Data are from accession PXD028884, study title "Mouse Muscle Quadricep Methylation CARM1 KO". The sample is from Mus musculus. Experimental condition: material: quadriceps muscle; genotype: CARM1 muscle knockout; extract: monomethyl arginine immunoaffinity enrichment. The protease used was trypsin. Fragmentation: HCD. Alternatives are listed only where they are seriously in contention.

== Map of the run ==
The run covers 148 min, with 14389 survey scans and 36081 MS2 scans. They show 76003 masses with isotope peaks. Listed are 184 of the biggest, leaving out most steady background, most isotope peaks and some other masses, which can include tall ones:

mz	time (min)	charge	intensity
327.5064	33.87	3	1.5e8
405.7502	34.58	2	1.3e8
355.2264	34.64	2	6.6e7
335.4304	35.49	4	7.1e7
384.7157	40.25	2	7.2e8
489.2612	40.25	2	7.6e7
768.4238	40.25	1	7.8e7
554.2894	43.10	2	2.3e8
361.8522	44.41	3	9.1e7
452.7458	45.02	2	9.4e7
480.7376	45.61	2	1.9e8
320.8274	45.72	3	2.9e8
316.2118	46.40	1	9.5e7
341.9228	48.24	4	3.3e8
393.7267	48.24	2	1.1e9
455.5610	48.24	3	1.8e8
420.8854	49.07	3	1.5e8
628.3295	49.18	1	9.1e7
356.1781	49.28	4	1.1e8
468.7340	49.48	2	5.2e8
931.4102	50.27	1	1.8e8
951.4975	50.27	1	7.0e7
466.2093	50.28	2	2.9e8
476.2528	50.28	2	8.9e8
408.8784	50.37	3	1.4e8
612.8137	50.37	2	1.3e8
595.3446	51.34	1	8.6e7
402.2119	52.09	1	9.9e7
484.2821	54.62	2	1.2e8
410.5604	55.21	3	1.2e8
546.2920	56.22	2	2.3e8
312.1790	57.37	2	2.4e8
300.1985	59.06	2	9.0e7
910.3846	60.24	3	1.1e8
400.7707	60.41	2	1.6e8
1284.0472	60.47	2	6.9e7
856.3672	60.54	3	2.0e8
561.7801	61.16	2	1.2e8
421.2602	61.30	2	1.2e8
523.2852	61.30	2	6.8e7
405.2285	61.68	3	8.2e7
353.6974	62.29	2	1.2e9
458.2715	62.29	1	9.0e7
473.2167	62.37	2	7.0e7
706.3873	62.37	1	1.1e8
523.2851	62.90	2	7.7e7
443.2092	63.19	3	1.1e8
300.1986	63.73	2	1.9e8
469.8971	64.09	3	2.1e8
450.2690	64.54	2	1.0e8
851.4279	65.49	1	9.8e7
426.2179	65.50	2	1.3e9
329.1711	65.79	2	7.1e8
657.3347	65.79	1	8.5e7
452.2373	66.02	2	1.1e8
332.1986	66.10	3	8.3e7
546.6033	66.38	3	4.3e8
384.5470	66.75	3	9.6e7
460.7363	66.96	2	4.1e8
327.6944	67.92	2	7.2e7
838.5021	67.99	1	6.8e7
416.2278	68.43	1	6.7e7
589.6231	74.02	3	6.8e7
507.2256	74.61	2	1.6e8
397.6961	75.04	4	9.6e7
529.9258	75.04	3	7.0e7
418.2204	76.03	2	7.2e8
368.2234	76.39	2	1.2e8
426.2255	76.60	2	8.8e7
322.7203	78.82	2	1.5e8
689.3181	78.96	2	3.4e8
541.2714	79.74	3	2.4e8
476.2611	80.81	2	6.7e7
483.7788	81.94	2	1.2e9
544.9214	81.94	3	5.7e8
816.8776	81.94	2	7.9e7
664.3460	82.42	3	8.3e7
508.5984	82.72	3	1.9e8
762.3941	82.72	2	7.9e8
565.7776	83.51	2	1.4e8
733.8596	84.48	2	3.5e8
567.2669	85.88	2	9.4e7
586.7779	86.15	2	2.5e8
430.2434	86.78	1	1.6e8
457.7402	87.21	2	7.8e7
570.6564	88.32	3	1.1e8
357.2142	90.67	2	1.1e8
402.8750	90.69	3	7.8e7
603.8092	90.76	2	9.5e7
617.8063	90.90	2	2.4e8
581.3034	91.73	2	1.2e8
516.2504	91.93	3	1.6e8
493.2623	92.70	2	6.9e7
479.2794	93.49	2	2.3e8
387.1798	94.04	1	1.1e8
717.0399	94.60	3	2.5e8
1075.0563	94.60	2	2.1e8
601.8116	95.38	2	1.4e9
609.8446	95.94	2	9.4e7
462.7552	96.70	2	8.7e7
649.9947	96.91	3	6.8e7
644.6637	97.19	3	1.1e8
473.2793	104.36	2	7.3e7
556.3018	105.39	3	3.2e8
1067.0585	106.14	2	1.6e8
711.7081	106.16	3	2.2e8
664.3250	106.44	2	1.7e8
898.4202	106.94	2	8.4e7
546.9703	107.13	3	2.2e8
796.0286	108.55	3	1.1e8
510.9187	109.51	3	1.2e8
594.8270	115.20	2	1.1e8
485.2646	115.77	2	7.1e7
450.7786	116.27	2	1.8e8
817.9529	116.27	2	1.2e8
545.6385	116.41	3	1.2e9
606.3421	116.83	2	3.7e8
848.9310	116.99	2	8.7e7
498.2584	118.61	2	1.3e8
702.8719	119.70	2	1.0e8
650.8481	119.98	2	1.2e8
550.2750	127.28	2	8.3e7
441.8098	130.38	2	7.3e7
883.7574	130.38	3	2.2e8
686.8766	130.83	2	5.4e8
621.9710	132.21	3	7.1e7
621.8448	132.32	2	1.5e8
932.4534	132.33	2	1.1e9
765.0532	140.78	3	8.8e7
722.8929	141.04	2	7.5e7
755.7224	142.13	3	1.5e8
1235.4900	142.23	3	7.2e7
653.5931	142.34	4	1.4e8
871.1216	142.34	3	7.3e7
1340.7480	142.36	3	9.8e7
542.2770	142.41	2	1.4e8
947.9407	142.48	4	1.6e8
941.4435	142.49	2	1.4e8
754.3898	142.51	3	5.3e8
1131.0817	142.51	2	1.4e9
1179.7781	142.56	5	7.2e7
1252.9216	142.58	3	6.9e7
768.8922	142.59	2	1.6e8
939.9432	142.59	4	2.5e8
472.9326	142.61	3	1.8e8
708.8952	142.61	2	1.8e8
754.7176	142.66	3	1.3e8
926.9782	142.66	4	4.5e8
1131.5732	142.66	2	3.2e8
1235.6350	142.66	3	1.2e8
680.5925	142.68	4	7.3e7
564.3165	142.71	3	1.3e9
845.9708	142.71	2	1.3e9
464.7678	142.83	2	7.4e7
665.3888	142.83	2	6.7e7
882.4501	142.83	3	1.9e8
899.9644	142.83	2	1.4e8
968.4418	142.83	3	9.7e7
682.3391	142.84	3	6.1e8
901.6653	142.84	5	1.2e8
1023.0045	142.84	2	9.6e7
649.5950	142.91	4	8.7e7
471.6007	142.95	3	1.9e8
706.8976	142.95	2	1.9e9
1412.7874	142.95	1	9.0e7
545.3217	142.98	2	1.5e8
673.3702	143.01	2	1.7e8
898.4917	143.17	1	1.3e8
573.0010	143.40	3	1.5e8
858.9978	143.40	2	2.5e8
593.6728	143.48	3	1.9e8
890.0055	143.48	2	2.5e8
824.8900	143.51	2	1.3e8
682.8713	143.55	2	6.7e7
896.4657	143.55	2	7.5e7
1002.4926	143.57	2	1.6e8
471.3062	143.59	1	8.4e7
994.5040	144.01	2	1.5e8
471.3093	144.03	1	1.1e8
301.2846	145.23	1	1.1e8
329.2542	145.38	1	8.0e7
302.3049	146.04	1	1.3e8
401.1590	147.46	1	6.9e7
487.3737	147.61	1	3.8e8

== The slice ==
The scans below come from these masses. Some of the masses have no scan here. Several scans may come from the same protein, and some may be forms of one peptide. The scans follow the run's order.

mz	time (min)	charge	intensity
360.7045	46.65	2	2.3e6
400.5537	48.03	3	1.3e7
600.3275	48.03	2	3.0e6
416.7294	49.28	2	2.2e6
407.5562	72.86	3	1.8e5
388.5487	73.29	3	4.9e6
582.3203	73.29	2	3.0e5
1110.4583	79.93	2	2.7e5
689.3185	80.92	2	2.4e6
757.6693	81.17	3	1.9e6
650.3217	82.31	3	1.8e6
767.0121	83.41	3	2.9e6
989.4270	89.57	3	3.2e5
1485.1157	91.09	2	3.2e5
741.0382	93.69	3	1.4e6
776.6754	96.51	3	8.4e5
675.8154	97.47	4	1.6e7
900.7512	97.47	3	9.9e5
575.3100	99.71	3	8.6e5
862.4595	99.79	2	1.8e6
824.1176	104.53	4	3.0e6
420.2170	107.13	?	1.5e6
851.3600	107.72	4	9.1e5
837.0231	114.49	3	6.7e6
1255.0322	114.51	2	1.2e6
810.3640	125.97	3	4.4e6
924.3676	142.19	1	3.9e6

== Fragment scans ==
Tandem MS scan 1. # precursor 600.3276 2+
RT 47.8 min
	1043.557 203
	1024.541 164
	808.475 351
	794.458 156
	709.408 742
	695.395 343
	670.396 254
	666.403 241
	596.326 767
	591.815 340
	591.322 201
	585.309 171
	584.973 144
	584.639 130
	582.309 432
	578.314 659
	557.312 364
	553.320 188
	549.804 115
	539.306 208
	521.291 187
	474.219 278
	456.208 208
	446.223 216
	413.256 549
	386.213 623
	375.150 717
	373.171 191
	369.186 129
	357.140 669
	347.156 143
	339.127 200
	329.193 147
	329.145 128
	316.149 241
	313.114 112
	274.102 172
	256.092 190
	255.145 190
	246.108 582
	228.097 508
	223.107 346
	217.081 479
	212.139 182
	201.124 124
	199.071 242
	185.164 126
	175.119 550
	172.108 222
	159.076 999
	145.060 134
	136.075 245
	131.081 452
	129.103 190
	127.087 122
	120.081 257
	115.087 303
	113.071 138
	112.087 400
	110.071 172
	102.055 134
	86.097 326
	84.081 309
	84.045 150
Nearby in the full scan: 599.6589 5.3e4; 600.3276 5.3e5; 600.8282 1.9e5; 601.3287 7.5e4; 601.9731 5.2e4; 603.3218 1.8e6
Likeliest peptide: TGSEVIGR(+14.02)GGPR
P(correct): 90%
Runners-up: none
Protein: TRIO and F-actin-binding protein (Triobp, Q99KW3)
Marked peaks: 175.119 [y1] | 329.193 [y3] | 386.213 [y4] | 413.256 [y8++] | 521.291 [y10++] | 549.804 [y11++] | 159.076 [b2] | 246.108 [b3] | 375.150 [b4] | 474.219 [b5] | 255.145 [y2-NH3] | 369.186 [y4-NH3] | 539.306 [y5-NH3] | 596.326 [y6-NH3] | 709.408 [y7-NH3] | 808.475 [y8-NH3] | 228.097 [b3-H2O] | 357.140 [b4-H2O] | 456.208 [b5-H2O] | 131.081 [a2] | 347.156 [a4] | 446.223 [a5] | 591.322 [p-H2O++] | 591.815 [p-NH3++] | 145.060 [internal GS] | 199.071 [internal SE-H2O] | 217.081 [internal SE] | 256.092 [internal GSE-H2O] | 274.102 [internal GSE] | 316.149 [internal SEV] | 373.171 [internal GSEV] | 84.045 [imm(E-H2O)] | 86.097 [imm(L/I)] | 102.055 [imm(E)] | 112.087 [imm(R-NH3)]

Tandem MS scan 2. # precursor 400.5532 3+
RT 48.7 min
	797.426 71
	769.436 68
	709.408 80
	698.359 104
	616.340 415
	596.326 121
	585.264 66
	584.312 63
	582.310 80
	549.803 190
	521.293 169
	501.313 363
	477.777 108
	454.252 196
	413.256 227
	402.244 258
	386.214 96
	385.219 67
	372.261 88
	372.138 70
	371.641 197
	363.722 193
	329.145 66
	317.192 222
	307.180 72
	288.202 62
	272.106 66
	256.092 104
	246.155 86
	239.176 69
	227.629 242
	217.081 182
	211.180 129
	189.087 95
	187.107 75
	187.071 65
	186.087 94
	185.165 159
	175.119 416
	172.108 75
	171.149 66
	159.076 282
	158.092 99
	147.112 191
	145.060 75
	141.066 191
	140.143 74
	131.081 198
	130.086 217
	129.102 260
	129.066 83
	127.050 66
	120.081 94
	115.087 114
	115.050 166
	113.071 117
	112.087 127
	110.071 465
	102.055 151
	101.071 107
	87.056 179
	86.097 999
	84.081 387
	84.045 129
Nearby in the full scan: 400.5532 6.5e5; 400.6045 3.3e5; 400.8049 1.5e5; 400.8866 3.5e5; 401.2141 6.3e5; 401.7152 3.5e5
The same neutral mass as scan 1, at another charge. Recurring here: scan 1's b2, y1, y4, y8++, y10++ and y11++.
Likeliest peptide: TGSEVIGR(+14.02)GGPR
P(correct): 85%
Runners-up: none
Protein: TRIO and F-actin-binding protein (Triobp, Q99KW3)
Marked peaks: 175.119 [y1] | 386.214 [y4] | 307.180 [y6++] | 363.722 [y7++] | 413.256 [y8++] | 477.777 [y9++] | 521.293 [y10++] | 549.803 [y11++] | 159.076 [b2] | 158.092 [y1-NH3] | 596.326 [y6-NH3] | 709.408 [y7-NH3] | 141.066 [b2-H2O] | 131.081 [a2] | 84.045 [imm(E-H2O)] | 86.097 [imm(L/I)] | 102.055 [imm(E)] | 112.087 [imm(R-NH3)]

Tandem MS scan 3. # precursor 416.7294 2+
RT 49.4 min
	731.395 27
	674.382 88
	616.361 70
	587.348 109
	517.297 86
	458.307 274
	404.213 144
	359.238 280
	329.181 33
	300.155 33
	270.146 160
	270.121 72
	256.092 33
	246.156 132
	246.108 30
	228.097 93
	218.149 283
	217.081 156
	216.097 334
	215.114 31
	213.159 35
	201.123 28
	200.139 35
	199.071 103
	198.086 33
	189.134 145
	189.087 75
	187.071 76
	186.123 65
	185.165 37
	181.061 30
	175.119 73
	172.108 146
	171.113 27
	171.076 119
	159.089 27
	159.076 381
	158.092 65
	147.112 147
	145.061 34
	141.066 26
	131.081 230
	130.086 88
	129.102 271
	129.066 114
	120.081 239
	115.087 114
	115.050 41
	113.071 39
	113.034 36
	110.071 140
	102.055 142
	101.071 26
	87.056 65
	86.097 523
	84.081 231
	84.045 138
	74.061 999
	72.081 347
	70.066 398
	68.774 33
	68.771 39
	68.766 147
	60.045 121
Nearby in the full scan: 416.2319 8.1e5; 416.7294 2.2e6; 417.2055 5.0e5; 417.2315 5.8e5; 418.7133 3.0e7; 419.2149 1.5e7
Likeliest peptide: TGSEVIGR(+14.02)
P(correct): 85%
Runners-up: none
Protein: TRIO and F-actin-binding protein (Triobp, Q99KW3)
Marked peaks: 189.134 [y1] | 246.156 [y2] | 359.238 [y3] | 458.307 [y4] | 587.348 [y5] | 674.382 [y6] | 159.076 [b2] | 246.108 [b3] | 172.108 [y1-NH3] | 329.181 [y6-NH3++] | 141.066 [b2-H2O] | 228.097 [b3-H2O] | 74.061 [a1] | 131.081 [a2] | 145.061 [internal GS] | 171.113 [internal IG] | 185.165 [internal VI-CO] | 189.087 [internal SE-CO] | 199.071 [internal SE-H2O] | 213.159 [internal VI] | 217.081 [internal SE] | 60.045 [imm(S)] | 72.081 [imm(V)] | 84.045 [imm(E-H2O)] | 86.097 [imm(L/I)] | 102.055 [imm(E)]

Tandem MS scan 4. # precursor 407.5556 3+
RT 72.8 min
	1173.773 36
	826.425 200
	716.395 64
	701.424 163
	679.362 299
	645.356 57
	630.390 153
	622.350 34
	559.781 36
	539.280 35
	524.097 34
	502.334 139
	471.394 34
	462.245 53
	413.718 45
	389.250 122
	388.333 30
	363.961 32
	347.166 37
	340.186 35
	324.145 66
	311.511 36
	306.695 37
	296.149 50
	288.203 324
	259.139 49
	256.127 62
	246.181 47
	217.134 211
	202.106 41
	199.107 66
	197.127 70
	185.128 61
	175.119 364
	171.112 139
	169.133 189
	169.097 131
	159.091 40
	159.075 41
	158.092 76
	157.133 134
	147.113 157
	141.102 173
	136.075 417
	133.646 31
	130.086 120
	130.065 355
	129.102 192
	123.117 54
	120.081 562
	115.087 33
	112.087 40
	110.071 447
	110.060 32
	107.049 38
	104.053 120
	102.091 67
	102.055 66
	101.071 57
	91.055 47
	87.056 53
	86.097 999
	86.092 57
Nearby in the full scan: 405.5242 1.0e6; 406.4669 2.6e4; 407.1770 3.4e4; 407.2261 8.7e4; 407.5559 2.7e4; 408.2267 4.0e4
Likeliest peptide: TPVPFGGPH(+57.02)VR
P(correct): 70%
Runners-up: none
Protein: Myozenin-3 (Myoz3, Q8R4E4), if the peptide is right
Marked peaks: 175.119 [y1] | 622.350 [y5] | 679.362 [y6] | 340.186 [y6++] | 826.425 [y7] | 413.718 [y7++] | 462.245 [y8++] | 199.107 [b2] | 158.092 [y1-NH3] | 171.112 [a2] | 110.071 [imm(H)] | 112.087 [imm(R-NH3)] | 120.081 [imm(F)]

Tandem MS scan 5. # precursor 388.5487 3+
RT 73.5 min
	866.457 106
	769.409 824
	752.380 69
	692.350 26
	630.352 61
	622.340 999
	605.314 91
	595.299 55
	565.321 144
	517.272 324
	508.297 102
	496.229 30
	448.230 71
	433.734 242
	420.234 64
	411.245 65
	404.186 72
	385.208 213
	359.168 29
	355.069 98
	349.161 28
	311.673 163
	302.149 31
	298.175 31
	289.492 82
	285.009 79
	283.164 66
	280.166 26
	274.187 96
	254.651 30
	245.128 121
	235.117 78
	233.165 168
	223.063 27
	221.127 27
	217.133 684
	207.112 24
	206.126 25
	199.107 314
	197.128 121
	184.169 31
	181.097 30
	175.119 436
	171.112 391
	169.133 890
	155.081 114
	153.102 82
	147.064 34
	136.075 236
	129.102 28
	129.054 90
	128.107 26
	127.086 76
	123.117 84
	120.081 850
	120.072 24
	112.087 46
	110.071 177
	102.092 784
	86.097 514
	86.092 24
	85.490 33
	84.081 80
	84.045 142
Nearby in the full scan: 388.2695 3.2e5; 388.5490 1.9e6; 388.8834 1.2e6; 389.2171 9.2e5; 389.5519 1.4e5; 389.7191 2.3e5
Likeliest peptide: TPVPFGGPHVR
P(correct): 99%
Runners-up: none
Protein: Myozenin-3 (Myoz3, Q8R4E4)
Marked peaks: 175.119 [y1] | 274.187 [y2] | 411.245 [y3] | 206.126 [y3++] | 508.297 [y4] | 254.651 [y4++] | 565.321 [y5] | 283.164 [y5++] | 622.340 [y6] | 311.673 [y6++] | 769.409 [y7] | 385.208 [y7++] | 866.457 [y8] | 433.734 [y8++] | 289.492 [y8+++] | 199.107 [b2] | 298.175 [b3] | 605.314 [y6-NH3] | 752.380 [y7-NH3] | 181.097 [b2-H2O] | 280.166 [b3-H2O] | 171.112 [a2] | 127.086 [internal GP-CO] | 155.081 [internal GP] | 169.133 [internal PV-CO] | 197.128 [internal PV] | 217.133 [internal PF-CO] | 235.117 [internal PH] | 245.128 [internal PF] | 302.149 [internal PFG] | 349.161 [internal GGPH] | 359.168 [internal PFGG] | 110.071 [imm(H)] | 112.087 [imm(R-NH3)] | 120.081 [imm(F)]

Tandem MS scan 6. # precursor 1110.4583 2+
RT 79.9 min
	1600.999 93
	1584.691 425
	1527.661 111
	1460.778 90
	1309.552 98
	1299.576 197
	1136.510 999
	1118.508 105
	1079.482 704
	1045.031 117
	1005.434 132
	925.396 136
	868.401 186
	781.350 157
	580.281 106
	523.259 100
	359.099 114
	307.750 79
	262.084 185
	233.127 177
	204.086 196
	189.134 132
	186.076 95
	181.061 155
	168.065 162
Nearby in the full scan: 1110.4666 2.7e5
Likeliest peptide: NM(+15.99)GGPYGGGNYGPGGSGGSGGYGGR(+14.02)
P(correct): 85%
Runners-up: none
Protein: Heterogeneous nuclear ribonucleoproteins A2/B1 (Hnrnpa2b1, O88569)
Marked peaks: 189.134 [y1] | 523.259 [y5] | 580.281 [y6] | 781.350 [y9] | 868.401 [y10] | 925.396 [y11] | 1079.482 [y13] | 1136.510 [y14] | 1299.576 [y15] | 1527.661 [y18] | 1584.691 [y19] | 262.084 [b2] | 1118.508 [y14-H2O] | 359.099 [b4-NH3]

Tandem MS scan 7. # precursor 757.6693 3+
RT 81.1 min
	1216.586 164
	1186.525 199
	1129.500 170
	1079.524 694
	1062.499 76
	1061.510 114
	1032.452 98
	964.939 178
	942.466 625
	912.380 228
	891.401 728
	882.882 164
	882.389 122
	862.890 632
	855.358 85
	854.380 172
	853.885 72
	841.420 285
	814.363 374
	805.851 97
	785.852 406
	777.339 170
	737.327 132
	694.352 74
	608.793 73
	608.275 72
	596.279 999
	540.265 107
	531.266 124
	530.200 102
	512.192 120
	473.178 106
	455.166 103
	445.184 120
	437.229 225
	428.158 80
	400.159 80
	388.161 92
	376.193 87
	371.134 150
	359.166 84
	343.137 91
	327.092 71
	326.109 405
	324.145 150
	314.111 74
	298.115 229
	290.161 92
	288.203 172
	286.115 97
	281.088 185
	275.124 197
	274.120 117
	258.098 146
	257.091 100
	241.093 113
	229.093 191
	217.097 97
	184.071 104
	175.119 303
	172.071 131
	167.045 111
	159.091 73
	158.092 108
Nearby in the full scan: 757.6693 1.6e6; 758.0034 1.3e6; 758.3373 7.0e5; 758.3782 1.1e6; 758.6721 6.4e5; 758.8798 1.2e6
Likeliest peptide: GGGGNFGPGPGSNFRGGSDGYGSGR
P(correct): 99%
Runners-up: none
Protein: Heterogeneous nuclear ribonucleoproteins A2/B1 (Hnrnpa2b1, O88569)
Marked peaks: 175.119 [y1] | 376.193 [y4] | 596.279 [y6] | 912.380 [y10] | 608.275 [y12++] | 785.852 [y16++] | 814.363 [y17++] | 862.890 [y18++] | 891.401 [y19++] | 964.939 [y20++] | 172.071 [b3] | 229.093 [b4] | 343.137 [b5] | 737.327 [b17++] | 158.092 [y1-NH3] | 359.166 [y4-NH3] | 777.339 [y16-NH3++] | 805.851 [y17-NH3++] | 853.885 [y18-H2O++] | 854.380 [y18-NH3++] | 882.389 [y19-H2O++] | 882.882 [y19-NH3++] | 326.109 [b5-NH3] | 473.178 [b6-NH3] | 530.200 [b7-NH3] | 286.115 [internal GGGN]

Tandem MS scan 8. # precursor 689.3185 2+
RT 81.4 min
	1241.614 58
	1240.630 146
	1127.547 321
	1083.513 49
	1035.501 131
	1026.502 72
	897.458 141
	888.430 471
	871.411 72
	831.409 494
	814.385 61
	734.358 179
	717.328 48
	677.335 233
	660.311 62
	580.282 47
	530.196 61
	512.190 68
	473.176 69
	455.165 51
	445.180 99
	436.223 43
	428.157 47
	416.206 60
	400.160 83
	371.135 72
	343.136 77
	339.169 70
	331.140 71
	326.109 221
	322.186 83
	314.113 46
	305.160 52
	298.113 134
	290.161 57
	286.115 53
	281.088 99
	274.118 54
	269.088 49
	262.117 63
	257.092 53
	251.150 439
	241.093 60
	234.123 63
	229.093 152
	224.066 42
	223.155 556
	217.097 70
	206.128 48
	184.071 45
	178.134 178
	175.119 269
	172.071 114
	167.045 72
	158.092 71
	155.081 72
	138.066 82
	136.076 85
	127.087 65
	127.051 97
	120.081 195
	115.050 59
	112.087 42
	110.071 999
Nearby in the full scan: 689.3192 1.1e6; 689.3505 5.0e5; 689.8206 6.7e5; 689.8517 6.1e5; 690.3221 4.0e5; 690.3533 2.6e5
Relative to scan 7, this peptide measures about 893.36 Da lighter. Shared peaks include scan 7's b3, b4, b5 and y1. Moved by the same mass, divided by the ion's charge: that scan's y18++ to 416.206 (y8++ here).
Likeliest peptide: GGGGNFGPGPGSNFR
P(correct): 99%
Runners-up: none
Protein: Heterogeneous nuclear ribonucleoproteins A2/B1 (Hnrnpa2b1, O88569)
Marked peaks: 175.119 [y1] | 322.186 [y2] | 580.282 [y5] | 677.335 [y6] | 734.358 [y7] | 831.409 [y8] | 416.206 [y8++] | 888.430 [y9] | 1035.501 [y10] | 115.050 [b2] | 172.071 [b3] | 229.093 [b4] | 343.136 [b5] | 158.092 [y1-NH3] | 305.160 [y2-NH3] | 660.311 [y6-NH3] | 717.328 [y7-NH3] | 814.385 [y8-NH3] | 871.411 [y9-NH3] | 326.109 [b5-NH3] | 473.176 [b6-NH3] | 530.196 [b7-NH3] | 127.087 [internal GP-CO] | 155.081 [internal GP] | 234.123 [internal NF-CO] | 262.117 [internal NF] | 286.115 [internal GGGN] | 112.087 [imm(R-NH3)] | 120.081 [imm(F)]
Looks chimeric with: HLTEGNQYLFR (2+), giving 251.150 [b2] | 897.458 [y7] | 1026.502 [y8] | 1127.547 [y9] | 1240.630 [y10]

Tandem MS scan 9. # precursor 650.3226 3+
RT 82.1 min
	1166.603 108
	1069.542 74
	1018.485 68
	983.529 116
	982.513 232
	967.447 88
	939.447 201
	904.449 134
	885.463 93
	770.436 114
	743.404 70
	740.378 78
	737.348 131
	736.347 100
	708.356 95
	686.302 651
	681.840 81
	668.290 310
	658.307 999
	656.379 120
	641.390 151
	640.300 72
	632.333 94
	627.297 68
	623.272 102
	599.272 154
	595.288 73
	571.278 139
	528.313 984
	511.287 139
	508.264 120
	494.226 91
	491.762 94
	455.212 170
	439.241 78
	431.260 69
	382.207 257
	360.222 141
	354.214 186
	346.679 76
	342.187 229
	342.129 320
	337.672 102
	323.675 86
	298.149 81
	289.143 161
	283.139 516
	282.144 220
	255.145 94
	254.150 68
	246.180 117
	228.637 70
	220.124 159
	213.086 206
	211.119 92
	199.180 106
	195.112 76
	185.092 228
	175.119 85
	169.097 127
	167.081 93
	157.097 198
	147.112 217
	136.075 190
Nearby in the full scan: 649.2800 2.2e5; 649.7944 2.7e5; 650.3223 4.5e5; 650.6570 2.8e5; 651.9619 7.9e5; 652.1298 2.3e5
Likeliest peptide: GR(+14.02)GGPC(+57.02)SPPSPDELPANVK
P(correct): 85%
Runners-up: none
Protein: Protein scribble homolog (Scrib, Q80U72)
Marked peaks: 147.112 [y1] | 246.180 [y2] | 360.222 [y3] | 431.260 [y4] | 528.313 [y5] | 641.390 [y6] | 770.436 [y7] | 885.463 [y8] | 982.513 [y9] | 491.762 [y9++] | 1069.542 [y10] | 1166.603 [y11] | 632.333 [y12++] | 342.187 [b4] | 439.241 [b5] | 220.124 [b5++] | 599.272 [b6] | 686.302 [b7] | 967.447 [b10] | 511.287 [y5-NH3] | 211.119 [b2-NH3] | 668.290 [b7-H2O] | 571.278 [a6] | 658.307 [a7] | 939.447 [a10] | 157.097 [internal SP-CO] | 167.081 [internal SP-H2O] | 169.097 [internal PA] | 185.092 [internal SP] | 195.112 [internal PP] | 213.086 [internal PD] | 282.144 [internal SPP] | 283.139 [internal PAN] | 342.129 [internal PDE] | 382.207 [internal PANV] | 455.212 [internal PDEL] | 494.226 [internal PPSPD]

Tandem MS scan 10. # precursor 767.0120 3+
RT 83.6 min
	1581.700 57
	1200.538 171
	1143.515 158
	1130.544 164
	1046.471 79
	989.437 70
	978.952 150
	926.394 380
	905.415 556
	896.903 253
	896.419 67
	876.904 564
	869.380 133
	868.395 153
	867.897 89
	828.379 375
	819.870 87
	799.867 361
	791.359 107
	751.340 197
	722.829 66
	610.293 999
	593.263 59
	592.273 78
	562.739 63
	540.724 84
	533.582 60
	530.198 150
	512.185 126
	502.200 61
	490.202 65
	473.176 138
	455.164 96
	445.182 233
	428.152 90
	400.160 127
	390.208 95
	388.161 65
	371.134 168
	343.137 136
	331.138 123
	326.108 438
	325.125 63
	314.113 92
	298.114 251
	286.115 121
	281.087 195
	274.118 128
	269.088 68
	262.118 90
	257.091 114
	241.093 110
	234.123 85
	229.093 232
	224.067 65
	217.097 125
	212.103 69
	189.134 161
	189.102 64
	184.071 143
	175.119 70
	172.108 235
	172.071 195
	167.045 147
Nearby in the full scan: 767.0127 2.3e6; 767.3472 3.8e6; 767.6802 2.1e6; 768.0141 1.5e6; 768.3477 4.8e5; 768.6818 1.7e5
Relative to scan 7, the neutral mass is about 28.03 Da heavier. Shared peaks include scan 7's b3, b4 and b5. Shifted by that mass, divided by the ion's charge: scan 7's y16++ to 799.867, y17++ to 828.379, y18++ to 876.904, y19++ to 905.415, y20++ to 978.952.
Likeliest peptide: GGGGNFGPGPGSNFR(+14.02)GGSDGYGSGR(+14.02)
P(correct): 85%
Runners-up: none
Protein: Heterogeneous nuclear ribonucleoproteins A2/B1 (Hnrnpa2b1, O88569)
Marked peaks: 189.134 [y1] | 390.208 [y4] | 610.293 [y6] | 869.380 [y9] | 926.394 [y10] | 722.829 [y14++] | 751.340 [y15++] | 799.867 [y16++] | 828.379 [y17++] | 876.904 [y18++] | 905.415 [y19++] | 978.952 [y20++] | 172.071 [b3] | 229.093 [b4] | 343.137 [b5] | 490.202 [b6] | 172.108 [y1-NH3] | 593.263 [y6-NH3] | 1581.700 [y16-NH3] | 791.359 [y16-NH3++] | 819.870 [y17-NH3++] | 867.897 [y18-H2O++] | 868.395 [y18-NH3++] | 896.903 [y19-NH3++] | 325.125 [b5-H2O] | 326.108 [b5-NH3] | 473.176 [b6-NH3] | 530.198 [b7-NH3] | 212.103 [internal GPG] | 234.123 [internal NF-CO] | 262.118 [internal NF] | 286.115 [internal GGGN]

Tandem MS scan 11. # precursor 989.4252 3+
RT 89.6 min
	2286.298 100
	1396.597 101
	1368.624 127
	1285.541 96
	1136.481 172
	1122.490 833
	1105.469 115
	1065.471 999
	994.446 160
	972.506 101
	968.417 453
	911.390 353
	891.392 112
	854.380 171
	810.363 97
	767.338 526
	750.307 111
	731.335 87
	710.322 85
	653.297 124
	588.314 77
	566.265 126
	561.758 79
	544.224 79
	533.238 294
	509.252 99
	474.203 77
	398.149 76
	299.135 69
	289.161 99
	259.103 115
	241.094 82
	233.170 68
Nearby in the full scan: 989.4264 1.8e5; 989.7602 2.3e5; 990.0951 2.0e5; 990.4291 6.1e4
Likeliest peptide: SGNFGGSR(+14.02)NMGGPYGGGNYGPGGSGGSGGYGGR
P(correct): 80%
Runners-up: none
Protein: Heterogeneous nuclear ribonucleoproteins A2/B1 (Hnrnpa2b1, O88569), if the peptide is right
Marked peaks: 289.161 [y3] | 509.252 [y5] | 566.265 [y6] | 653.297 [y7] | 710.322 [y8] | 767.338 [y9] | 854.380 [y10] | 911.390 [y11] | 968.417 [y12] | 1065.471 [y13] | 533.238 [y13++] | 1122.490 [y14] | 561.758 [y14++] | 1285.541 [y15] | 259.103 [b3] | 891.392 [b9] | 1136.481 [b12] | 1396.597 [b14] | 750.307 [y9-NH3] | 1105.469 [y14-NH3] | 241.094 [b3-H2O] | 299.135 [internal PGGS]

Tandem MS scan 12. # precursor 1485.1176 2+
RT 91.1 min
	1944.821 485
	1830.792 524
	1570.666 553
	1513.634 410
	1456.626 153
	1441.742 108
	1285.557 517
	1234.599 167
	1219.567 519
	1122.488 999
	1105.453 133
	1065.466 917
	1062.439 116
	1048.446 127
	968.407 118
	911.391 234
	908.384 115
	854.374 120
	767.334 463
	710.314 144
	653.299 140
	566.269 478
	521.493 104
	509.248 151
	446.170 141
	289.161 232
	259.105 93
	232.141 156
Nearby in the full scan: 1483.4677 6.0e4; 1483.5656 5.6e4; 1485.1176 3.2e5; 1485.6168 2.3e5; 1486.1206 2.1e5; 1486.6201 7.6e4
Likeliest peptide: SGNFGGSRN(+0.98)M(+15.99)GGPYGGGNYGPGGSGGSGGYGGR
P(correct): 60%
Runners-up: SGN(+0.98)FGGSRNM(+15.99)GGPYGGGNYGPGGSGGSGGYGGR (confidence 15%); SGNFGGSRNM(+15.99)GGPYGGGNYGPGGSGGSGGYGGR at M+1 (confidence 10%)
Deamidation and a 13C precursor both add about 1 Da.
Protein: Heterogeneous nuclear ribonucleoproteins A2/B1 (Hnrnpa2b1, O88569)
Marked peaks, assuming the first: 232.141 [y2] | 289.161 [y3] | 509.248 [y5] | 566.269 [y6] | 653.299 [y7] | 710.314 [y8] | 767.334 [y9] | 854.374 [y10] | 911.391 [y11] | 968.407 [y12] | 1065.466 [y13] | 1122.488 [y14] | 1285.557 [y15] | 1456.626 [y17] | 1570.666 [y19] | 1830.792 [y21] | 1944.821 [y23] | 259.105 [b3] | 1513.634 [b16] | 1048.446 [y13-NH3] | 1105.453 [y14-NH3] | 446.170 [b5-NH3]

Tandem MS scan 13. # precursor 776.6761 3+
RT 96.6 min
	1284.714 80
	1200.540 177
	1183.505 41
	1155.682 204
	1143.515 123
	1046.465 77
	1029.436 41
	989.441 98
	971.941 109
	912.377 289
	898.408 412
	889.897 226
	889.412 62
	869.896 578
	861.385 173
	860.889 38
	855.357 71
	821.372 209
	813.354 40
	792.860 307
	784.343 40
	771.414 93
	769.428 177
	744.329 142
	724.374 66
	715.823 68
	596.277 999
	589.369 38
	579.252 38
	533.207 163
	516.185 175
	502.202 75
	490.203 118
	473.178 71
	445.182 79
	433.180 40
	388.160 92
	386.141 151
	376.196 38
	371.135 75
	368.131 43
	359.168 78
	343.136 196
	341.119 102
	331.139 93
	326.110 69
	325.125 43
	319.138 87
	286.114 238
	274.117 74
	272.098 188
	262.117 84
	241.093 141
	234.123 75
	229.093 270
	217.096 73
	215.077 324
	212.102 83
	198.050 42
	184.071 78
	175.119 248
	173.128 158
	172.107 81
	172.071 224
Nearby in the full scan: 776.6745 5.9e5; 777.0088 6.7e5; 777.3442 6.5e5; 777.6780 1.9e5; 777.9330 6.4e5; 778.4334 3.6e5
Likeliest peptide: unassigned

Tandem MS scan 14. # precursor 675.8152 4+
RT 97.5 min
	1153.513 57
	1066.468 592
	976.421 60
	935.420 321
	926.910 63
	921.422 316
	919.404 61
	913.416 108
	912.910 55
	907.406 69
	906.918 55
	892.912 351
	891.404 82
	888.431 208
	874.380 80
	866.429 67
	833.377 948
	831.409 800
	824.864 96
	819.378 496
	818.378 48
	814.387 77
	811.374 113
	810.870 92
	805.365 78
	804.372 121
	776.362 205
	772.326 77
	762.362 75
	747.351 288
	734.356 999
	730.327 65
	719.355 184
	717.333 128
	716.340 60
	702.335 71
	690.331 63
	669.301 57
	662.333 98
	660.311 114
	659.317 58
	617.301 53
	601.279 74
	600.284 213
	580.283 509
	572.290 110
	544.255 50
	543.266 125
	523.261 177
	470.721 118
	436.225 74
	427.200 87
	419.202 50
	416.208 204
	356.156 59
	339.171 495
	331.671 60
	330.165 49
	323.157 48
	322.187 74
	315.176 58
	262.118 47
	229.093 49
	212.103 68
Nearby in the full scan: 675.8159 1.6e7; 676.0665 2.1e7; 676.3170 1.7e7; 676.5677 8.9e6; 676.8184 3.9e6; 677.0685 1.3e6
Compared with scan 8, this peptide measures about 1322.61 Da heavier. Recurring here: scan 8's y2, y5, y7, y8, y8++ and y9.
Likeliest peptide: SGR(+14.02)GGNFGFGDSR(+14.02)GGGGNFGPGPGSNFR
P(correct): 85%
Runners-up: none
Protein: Heterogeneous nuclear ribonucleoproteins A2/B1 (Hnrnpa2b1, O88569)
Marked peaks: 322.187 [y2] | 436.225 [y3] | 523.261 [y4] | 580.283 [y5] | 339.171 [y6++] | 734.356 [y7] | 831.409 [y8] | 416.208 [y8++] | 888.431 [y9] | 315.176 [b3] | 543.266 [b6] | 690.331 [b7] | 747.351 [b8] | 1066.468 [b11] | 776.362 [b17++] | 833.377 [b18++] | 906.918 [b19++] | 935.420 [b20++] | 419.202 [y3-NH3] | 660.311 [y6-NH3] | 330.165 [y6-H2O++] | 716.340 [y7-H2O] | 717.333 [y7-NH3] | 814.387 [y8-NH3] | 730.327 [b8-NH3] | 824.864 [b18-NH3++] | 926.910 [b20-NH3++] | 662.333 [a7] | 719.355 [a8] | 212.103 [internal GPG] | 229.093 [internal GGN] | 262.118 [internal NF] | 356.156 [internal PGSN]

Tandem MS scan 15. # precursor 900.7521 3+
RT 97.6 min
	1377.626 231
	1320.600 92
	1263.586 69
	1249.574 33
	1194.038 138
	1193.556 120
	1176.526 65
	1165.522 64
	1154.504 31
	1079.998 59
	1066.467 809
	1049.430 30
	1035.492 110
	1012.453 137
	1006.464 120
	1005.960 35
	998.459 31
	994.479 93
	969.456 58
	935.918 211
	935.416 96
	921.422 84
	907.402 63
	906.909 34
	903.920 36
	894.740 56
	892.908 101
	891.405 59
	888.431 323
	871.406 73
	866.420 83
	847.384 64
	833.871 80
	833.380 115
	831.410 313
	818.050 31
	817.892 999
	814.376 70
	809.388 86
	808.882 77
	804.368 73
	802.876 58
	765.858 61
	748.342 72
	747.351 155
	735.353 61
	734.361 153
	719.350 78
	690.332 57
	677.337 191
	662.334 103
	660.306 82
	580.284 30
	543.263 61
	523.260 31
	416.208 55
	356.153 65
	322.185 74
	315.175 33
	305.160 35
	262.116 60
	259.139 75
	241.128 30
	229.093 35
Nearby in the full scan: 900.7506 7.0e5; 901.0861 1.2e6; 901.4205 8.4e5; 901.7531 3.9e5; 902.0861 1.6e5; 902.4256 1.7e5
Same neutral mass as scan 14, at another charge and at about the same time. The peaks in common include that scan's b20++, y2, y4, y5, y7, y8, y8++ and y9.
Likeliest peptide: SGR(+14.02)GGNFGFGDSR(+14.02)GGGGNFGPGPGSNFR
P(correct): 85%
Runners-up: none
Protein: Heterogeneous nuclear ribonucleoproteins A2/B1 (Hnrnpa2b1, O88569)
Marked peaks: 322.185 [y2] | 523.260 [y4] | 580.284 [y5] | 677.337 [y6] | 734.361 [y7] | 831.410 [y8] | 416.208 [y8++] | 888.431 [y9] | 1035.492 [y10] | 1263.586 [y13] | 1320.600 [y14] | 1377.626 [y15] | 817.892 [y17++] | 903.920 [y19++] | 1005.960 [y21++] | 1193.556 [y25++] | 315.175 [b3] | 543.263 [b6] | 690.332 [b7] | 747.351 [b8] | 1066.467 [b11] | 833.380 [b18++] | 906.909 [b19++] | 935.416 [b20++] | 1012.453 [b22++] | 305.160 [y2-NH3] | 660.306 [y6-NH3] | 814.376 [y8-NH3] | 871.406 [y9-NH3] | 765.858 [y16-NH3++] | 808.882 [y17-H2O++] | 809.388 [y17-NH3++] | 1049.430 [b11-NH3] | 662.334 [a7] | 894.740 [p-H2O+++] | 229.093 [internal GGN] | 262.116 [internal NF] | 356.153 [internal PGSN] | 907.402 [b19++ isotope] | 935.918 [b20++ isotope]

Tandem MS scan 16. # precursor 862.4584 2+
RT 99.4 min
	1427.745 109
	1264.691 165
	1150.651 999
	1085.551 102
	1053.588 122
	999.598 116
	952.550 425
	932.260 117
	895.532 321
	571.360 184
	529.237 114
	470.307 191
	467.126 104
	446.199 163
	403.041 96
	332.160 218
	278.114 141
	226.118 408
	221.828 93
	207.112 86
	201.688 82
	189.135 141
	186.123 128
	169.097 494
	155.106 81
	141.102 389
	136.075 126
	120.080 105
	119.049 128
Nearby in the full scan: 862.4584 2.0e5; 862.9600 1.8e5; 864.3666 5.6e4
Likeliest peptide: GAPAYNPTGPQVTPLAR(+14.02)
P(correct): 90%
Runners-up: none
Protein: LIM domain-binding protein 3 (Ldb3, Q9JKS4)
Marked peaks: 189.135 [y1] | 470.307 [y4] | 571.360 [y5] | 895.532 [y8] | 952.550 [y9] | 1053.588 [y10] | 1150.651 [y11] | 1264.691 [y12] | 1427.745 [y13] | 226.118 [b3] | 141.102 [internal AP-CO] | 169.097 [internal AP] | 278.114 [internal YN] | 332.160 [internal PAY] | 446.199 [internal PAYN] | 136.075 [imm(Y)]

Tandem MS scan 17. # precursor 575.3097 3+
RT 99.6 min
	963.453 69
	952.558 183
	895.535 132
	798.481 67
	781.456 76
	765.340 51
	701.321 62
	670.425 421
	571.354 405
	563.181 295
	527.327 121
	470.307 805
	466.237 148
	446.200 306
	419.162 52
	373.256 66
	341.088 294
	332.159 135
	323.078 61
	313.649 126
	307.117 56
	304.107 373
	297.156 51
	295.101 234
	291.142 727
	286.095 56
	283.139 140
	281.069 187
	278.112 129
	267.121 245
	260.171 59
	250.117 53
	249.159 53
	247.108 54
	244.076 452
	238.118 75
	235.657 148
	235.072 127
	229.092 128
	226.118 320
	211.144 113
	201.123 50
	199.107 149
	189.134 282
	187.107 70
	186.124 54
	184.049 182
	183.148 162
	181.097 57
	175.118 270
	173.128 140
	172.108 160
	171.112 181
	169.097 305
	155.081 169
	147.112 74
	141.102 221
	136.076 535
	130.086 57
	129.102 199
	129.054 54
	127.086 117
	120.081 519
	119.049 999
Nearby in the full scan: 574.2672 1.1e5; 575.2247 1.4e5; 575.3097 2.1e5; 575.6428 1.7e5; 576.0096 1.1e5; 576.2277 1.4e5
Same neutral mass as scan 16, at another charge and at about the same time. Recurring here: scan 16's b3, y1, y4, y5, y8 and y9.
Likeliest peptide: GAPAYNPTGPQVTPLAR(+14.02)
P(correct): 90%
Runners-up: none
Protein: LIM domain-binding protein 3 (Ldb3, Q9JKS4)
Marked peaks: 189.134 [y1] | 260.171 [y2] | 373.256 [y3] | 470.307 [y4] | 235.657 [y4++] | 571.354 [y5] | 670.425 [y6] | 798.481 [y7] | 895.535 [y8] | 952.558 [y9] | 226.118 [b3] | 297.156 [b4] | 172.108 [y1-NH3] | 781.456 [y7-NH3] | 283.139 [internal GPQ] | 332.159 [internal PAY] | 446.200 [internal PAYN] | 136.076 [imm(Y)]

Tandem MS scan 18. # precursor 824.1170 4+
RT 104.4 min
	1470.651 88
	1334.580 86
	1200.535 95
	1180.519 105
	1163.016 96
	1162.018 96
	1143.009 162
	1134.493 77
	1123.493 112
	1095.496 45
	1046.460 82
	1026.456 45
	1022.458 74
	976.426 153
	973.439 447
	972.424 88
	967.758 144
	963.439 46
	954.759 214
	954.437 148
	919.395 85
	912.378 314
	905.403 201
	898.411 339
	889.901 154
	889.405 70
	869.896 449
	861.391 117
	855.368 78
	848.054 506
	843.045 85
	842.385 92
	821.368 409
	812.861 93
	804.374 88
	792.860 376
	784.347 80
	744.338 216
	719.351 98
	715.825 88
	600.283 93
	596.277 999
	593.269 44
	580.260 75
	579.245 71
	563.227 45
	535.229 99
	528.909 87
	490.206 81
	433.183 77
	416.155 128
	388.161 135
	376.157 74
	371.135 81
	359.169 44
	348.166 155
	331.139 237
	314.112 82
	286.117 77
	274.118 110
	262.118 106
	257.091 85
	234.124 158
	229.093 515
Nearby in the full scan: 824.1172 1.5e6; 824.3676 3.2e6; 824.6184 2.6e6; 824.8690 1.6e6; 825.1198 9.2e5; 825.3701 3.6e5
Likeliest peptide: not identified

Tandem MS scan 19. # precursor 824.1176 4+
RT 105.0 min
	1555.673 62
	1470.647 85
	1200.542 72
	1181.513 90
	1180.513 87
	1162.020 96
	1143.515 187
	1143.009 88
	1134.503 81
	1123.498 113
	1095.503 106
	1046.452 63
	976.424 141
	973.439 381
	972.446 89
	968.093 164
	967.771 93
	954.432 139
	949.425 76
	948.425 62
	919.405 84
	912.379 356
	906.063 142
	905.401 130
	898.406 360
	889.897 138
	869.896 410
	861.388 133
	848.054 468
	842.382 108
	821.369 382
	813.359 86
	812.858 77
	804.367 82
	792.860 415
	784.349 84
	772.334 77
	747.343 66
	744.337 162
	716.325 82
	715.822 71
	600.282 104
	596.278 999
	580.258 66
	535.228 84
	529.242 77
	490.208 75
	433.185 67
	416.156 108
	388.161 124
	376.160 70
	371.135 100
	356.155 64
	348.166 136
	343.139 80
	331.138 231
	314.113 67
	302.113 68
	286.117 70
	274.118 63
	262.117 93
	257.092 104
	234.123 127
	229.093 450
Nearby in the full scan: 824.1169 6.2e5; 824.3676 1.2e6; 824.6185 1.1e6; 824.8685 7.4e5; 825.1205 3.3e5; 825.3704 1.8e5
Likeliest peptide: no confident match

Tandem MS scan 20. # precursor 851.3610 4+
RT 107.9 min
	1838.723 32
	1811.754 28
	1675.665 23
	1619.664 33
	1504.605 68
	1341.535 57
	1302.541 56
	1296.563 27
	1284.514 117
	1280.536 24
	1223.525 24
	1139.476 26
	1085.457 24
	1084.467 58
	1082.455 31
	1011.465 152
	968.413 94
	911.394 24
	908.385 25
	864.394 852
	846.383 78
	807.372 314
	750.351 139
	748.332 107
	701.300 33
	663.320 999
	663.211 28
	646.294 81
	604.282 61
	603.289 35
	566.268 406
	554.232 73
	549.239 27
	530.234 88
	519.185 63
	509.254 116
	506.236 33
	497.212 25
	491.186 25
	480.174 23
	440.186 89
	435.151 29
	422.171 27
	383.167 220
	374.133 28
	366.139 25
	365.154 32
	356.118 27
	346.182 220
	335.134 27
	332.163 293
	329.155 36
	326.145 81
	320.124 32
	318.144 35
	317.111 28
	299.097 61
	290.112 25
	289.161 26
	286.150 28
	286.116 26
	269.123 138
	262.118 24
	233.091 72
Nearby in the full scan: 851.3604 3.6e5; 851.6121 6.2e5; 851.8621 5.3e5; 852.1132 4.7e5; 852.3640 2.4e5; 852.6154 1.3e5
Likeliest peptide: GGSDGYGSGR(+14.02)GFGDGYNGYGGGPGGGNFGGSPGYGGGR
P(correct): 80%
Runners-up: none
Protein: Heterogeneous nuclear ribonucleoproteins A2/B1 (Hnrnpa2b1, O88569), if the peptide is right
Marked peaks: 289.161 [y3] | 346.182 [y4] | 509.254 [y5] | 566.268 [y6] | 663.320 [y7] | 332.163 [y7++] | 750.351 [y8] | 807.372 [y9] | 864.394 [y10] | 1011.465 [y11] | 506.236 [y11++] | 1296.563 [y15] | 317.111 [b4] | 374.133 [b5] | 908.385 [b10] | 1284.514 [b14] | 1341.535 [b15] | 1504.605 [b16] | 1675.665 [b18] | 1838.723 [b19] | 1082.455 [b24++] | 1139.476 [b26++] | 329.155 [y4-NH3] | 549.239 [y6-NH3] | 646.294 [y7-NH3] | 846.383 [y10-H2O] | 299.097 [b4-H2O] | 356.118 [b5-H2O] | 519.185 [b6-H2O] | 262.118 [internal NF] | 269.123 [internal GGGP] | 286.116 [internal GGGN] | 318.144 [internal PGY] | 320.124 [internal FGD] | 335.134 [internal GYN] | 383.167 [internal PGGGN] | 530.234 [internal PGGGNF]

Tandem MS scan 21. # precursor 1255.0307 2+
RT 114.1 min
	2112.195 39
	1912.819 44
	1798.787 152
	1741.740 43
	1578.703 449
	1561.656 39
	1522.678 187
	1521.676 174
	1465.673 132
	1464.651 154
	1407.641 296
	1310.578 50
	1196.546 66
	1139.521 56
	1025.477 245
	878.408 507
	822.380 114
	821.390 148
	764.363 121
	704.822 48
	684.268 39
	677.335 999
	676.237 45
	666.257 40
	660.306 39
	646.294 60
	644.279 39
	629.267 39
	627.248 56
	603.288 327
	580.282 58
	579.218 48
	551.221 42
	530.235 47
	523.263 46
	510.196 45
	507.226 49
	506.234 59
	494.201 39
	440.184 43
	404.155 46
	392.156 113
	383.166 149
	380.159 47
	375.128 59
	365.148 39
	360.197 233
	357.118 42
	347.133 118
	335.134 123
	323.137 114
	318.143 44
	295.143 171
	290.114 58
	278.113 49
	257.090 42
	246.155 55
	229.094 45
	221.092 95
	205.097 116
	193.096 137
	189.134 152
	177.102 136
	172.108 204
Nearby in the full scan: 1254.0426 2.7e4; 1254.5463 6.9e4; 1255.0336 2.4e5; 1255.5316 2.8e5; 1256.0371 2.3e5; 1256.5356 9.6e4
Likeliest peptide: GFGDGYNGYGGGPGGGNFGGSPGYGGGR(+14.02)
P(correct): 90%
Runners-up: none
Protein: Heterogeneous nuclear ribonucleoproteins A2/B1 (Hnrnpa2b1, O88569)
Marked peaks: 189.134 [y1] | 246.155 [y2] | 360.197 [y4] | 523.263 [y5] | 580.282 [y6] | 677.335 [y7] | 764.363 [y8] | 821.390 [y9] | 878.408 [y10] | 1025.477 [y11] | 1139.521 [y12] | 1196.546 [y13] | 1310.578 [y15] | 1407.641 [y16] | 1464.651 [y17] | 1521.676 [y18] | 1578.703 [y19] | 1798.787 [y21] | 1912.819 [y22] | 205.097 [b2] | 172.108 [y1-NH3] | 506.234 [y5-NH3] | 660.306 [y7-NH3] | 1561.656 [y19-NH3] | 579.218 [b6-H2O] | 177.102 [a2] | 193.096 [internal GY-CO] | 221.092 [internal GY] | 229.094 [internal GGN] | 278.113 [internal YN] | 318.143 [internal PGY] | 335.134 [internal GYN] | 383.166 [internal PGGGN] | 392.156 [internal GYNG] | 530.235 [internal PGGGNF] | 1522.678 [y18 isotope]

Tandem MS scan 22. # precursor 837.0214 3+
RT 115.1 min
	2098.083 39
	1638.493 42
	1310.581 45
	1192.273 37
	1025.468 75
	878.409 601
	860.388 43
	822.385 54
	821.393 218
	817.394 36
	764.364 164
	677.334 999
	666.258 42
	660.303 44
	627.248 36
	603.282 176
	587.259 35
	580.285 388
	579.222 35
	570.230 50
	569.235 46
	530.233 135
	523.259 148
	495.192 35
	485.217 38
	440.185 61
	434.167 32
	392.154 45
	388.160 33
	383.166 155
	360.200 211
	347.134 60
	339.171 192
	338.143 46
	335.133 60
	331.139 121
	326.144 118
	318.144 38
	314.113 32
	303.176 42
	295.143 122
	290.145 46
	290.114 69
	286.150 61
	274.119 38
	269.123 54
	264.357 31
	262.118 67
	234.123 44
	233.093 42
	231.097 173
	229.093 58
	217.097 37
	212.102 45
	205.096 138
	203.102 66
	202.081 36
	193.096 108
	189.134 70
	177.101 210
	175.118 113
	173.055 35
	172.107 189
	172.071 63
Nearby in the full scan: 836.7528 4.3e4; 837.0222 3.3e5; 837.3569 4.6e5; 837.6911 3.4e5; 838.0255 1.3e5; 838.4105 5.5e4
Same neutral mass as scan 21, in a different charge state. Recurring here: that scan's y5, y6, y7, y8, y9, y10, y11 and y15.
Likeliest peptide: GFGDGYNGYGGGPGGGNFGGSPGYGGGR(+14.02)
P(correct): 85%
Runners-up: none
Protein: Heterogeneous nuclear ribonucleoproteins A2/B1 (Hnrnpa2b1, O88569)
Marked peaks: 189.134 [y1] | 303.176 [y3] | 360.200 [y4] | 523.259 [y5] | 580.285 [y6] | 677.334 [y7] | 339.171 [y7++] | 764.364 [y8] | 821.393 [y9] | 878.409 [y10] | 1025.468 [y11] | 1310.581 [y15] | 205.096 [b2] | 262.118 [b3] | 434.167 [b5] | 172.107 [y1-NH3] | 286.150 [y3-NH3] | 660.303 [y7-NH3] | 579.222 [b6-H2O] | 177.101 [a2] | 234.123 [a3] | 172.071 [internal NG] | 173.055 [internal GD] | 202.081 [internal GGS] | 212.102 [internal GGP] | 229.093 [internal GGN] | 269.123 [internal GGGP] | 318.144 [internal PGY] | 335.133 [internal GYN] | 383.166 [internal PGGGN] | 392.154 [internal GYNG] | 530.233 [internal PGGGNF]

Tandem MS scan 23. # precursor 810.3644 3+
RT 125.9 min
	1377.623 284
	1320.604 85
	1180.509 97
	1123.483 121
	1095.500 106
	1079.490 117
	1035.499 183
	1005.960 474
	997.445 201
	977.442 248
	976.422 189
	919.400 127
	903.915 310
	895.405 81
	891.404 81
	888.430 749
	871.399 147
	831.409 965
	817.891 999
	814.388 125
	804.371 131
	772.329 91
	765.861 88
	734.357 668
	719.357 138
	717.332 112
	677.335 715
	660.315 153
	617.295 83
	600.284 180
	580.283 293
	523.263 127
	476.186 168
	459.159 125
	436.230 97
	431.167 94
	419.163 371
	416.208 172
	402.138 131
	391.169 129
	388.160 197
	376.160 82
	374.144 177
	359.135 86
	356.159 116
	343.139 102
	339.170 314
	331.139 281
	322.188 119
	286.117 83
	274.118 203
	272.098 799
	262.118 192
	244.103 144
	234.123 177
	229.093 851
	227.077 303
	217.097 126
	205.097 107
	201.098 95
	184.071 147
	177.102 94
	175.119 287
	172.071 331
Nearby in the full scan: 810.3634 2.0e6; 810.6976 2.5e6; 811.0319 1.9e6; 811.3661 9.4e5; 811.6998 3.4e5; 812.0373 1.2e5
Likeliest peptide: (+57.02)-GGNFGFGDSRGGGGNFGPGPGSNFR
P(correct): 45%
Runners-up: GGNFGFGD(+57.02)SRGGGGNFGPGPGSNFR (confidence 10%)
The site of the modification is ambiguous.
Protein: Heterogeneous nuclear ribonucleoproteins A2/B1 (Hnrnpa2b1, O88569), if the peptide is right
Marked peaks, assuming the first: 175.119 [y1] | 322.188 [y2] | 436.230 [y3] | 523.263 [y4] | 580.283 [y5] | 677.335 [y6] | 339.170 [y6++] | 734.357 [y7] | 831.409 [y8] | 416.208 [y8++] | 888.430 [y9] | 1035.499 [y10] | 1320.604 [y14] | 1377.623 [y15] | 172.071 [b2] | 286.117 [b3] | 660.315 [y6-NH3] | 717.332 [y7-NH3] | 814.388 [y8-NH3] | 871.399 [y9-NH3] | 177.102 [internal FG-CO] | 205.097 [internal FG] | 229.093 [internal GGN] | 234.123 [internal NF-CO] | 262.118 [internal NF] | 356.159 [internal PGSN] | 376.160 [internal GNFG]

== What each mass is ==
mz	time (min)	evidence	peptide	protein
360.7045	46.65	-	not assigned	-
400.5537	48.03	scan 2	TGSEVIGR(+14.02)GGPR	Triobp
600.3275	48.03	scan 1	TGSEVIGR(+14.02)GGPR	Triobp
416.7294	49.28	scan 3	TGSEVIGR(+14.02)	Triobp
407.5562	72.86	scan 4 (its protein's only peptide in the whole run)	TPVPFGGPH(+57.02)VR (uncertain)	Myoz3, if the peptide is right (rests on one peptide)
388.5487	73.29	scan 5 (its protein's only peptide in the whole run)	TPVPFGGPHVR	Myoz3 (rests on one peptide)
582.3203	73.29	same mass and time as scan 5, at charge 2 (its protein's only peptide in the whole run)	TPVPFGGPHVR	Myoz3 (rests on one peptide)
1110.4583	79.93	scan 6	NM(+15.99)GGPYGGGNYGPGGSGGSGGYGGR(+14.02)	Hnrnpa2b1
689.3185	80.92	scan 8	GGGGNFGPGPGSNFR	Hnrnpa2b1
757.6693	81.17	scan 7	GGGGNFGPGPGSNFRGGSDGYGSGR	Hnrnpa2b1
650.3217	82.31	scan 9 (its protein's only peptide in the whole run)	GR(+14.02)GGPC(+57.02)SPPSPDELPANVK	Scrib (rests on one peptide)
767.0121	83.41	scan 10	GGGGNFGPGPGSNFR(+14.02)GGSDGYGSGR(+14.02)	Hnrnpa2b1
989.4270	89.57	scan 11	SGNFGGSR(+14.02)NMGGPYGGGNYGPGGSGGSGGYGGR (uncertain)	Hnrnpa2b1, if the peptide is right
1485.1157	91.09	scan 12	SGNFGGSRN(+0.98)M(+15.99)GGPYGGGNYGPGGSGGSGGYGGR (uncertain)	Hnrnpa2b1
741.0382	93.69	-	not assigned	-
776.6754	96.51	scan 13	not assigned	-
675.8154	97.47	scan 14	SGR(+14.02)GGNFGFGDSR(+14.02)GGGGNFGPGPGSNFR	Hnrnpa2b1
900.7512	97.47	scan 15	SGR(+14.02)GGNFGFGDSR(+14.02)GGGGNFGPGPGSNFR	Hnrnpa2b1
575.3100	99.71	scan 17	GAPAYNPTGPQVTPLAR(+14.02)	Ldb3
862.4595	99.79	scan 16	GAPAYNPTGPQVTPLAR(+14.02)	Ldb3
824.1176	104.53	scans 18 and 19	not assigned	-
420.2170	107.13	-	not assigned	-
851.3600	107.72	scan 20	GGSDGYGSGR(+14.02)GFGDGYNGYGGGPGGGNFGGSPGYGGGR (uncertain)	Hnrnpa2b1, if the peptide is right
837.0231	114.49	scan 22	GFGDGYNGYGGGPGGGNFGGSPGYGGGR(+14.02)	Hnrnpa2b1
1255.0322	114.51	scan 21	GFGDGYNGYGGGPGGGNFGGSPGYGGGR(+14.02)	Hnrnpa2b1
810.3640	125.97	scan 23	(+57.02)-GGNFGFGDSRGGGGNFGPGPGSNFR (only a guess)	Hnrnpa2b1, if the peptide is right
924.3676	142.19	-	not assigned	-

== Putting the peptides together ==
- Scans 1, 2 and 3: 2 peptides of TRIO and F-actin-binding protein (Triobp, Q99KW3). These scans cover residues 1572-1583 of its 2014 residues.
- Scans 6, 7, 8, 10, 12, 14, 15, 21 and 22: 6 peptides of Heterogeneous nuclear ribonucleoproteins A2/B1 (Hnrnpa2b1, O88569). These scans cover residues 201-266 and 318-350 of its 353 residues. Scans 11, 20 and 23 may belong here too.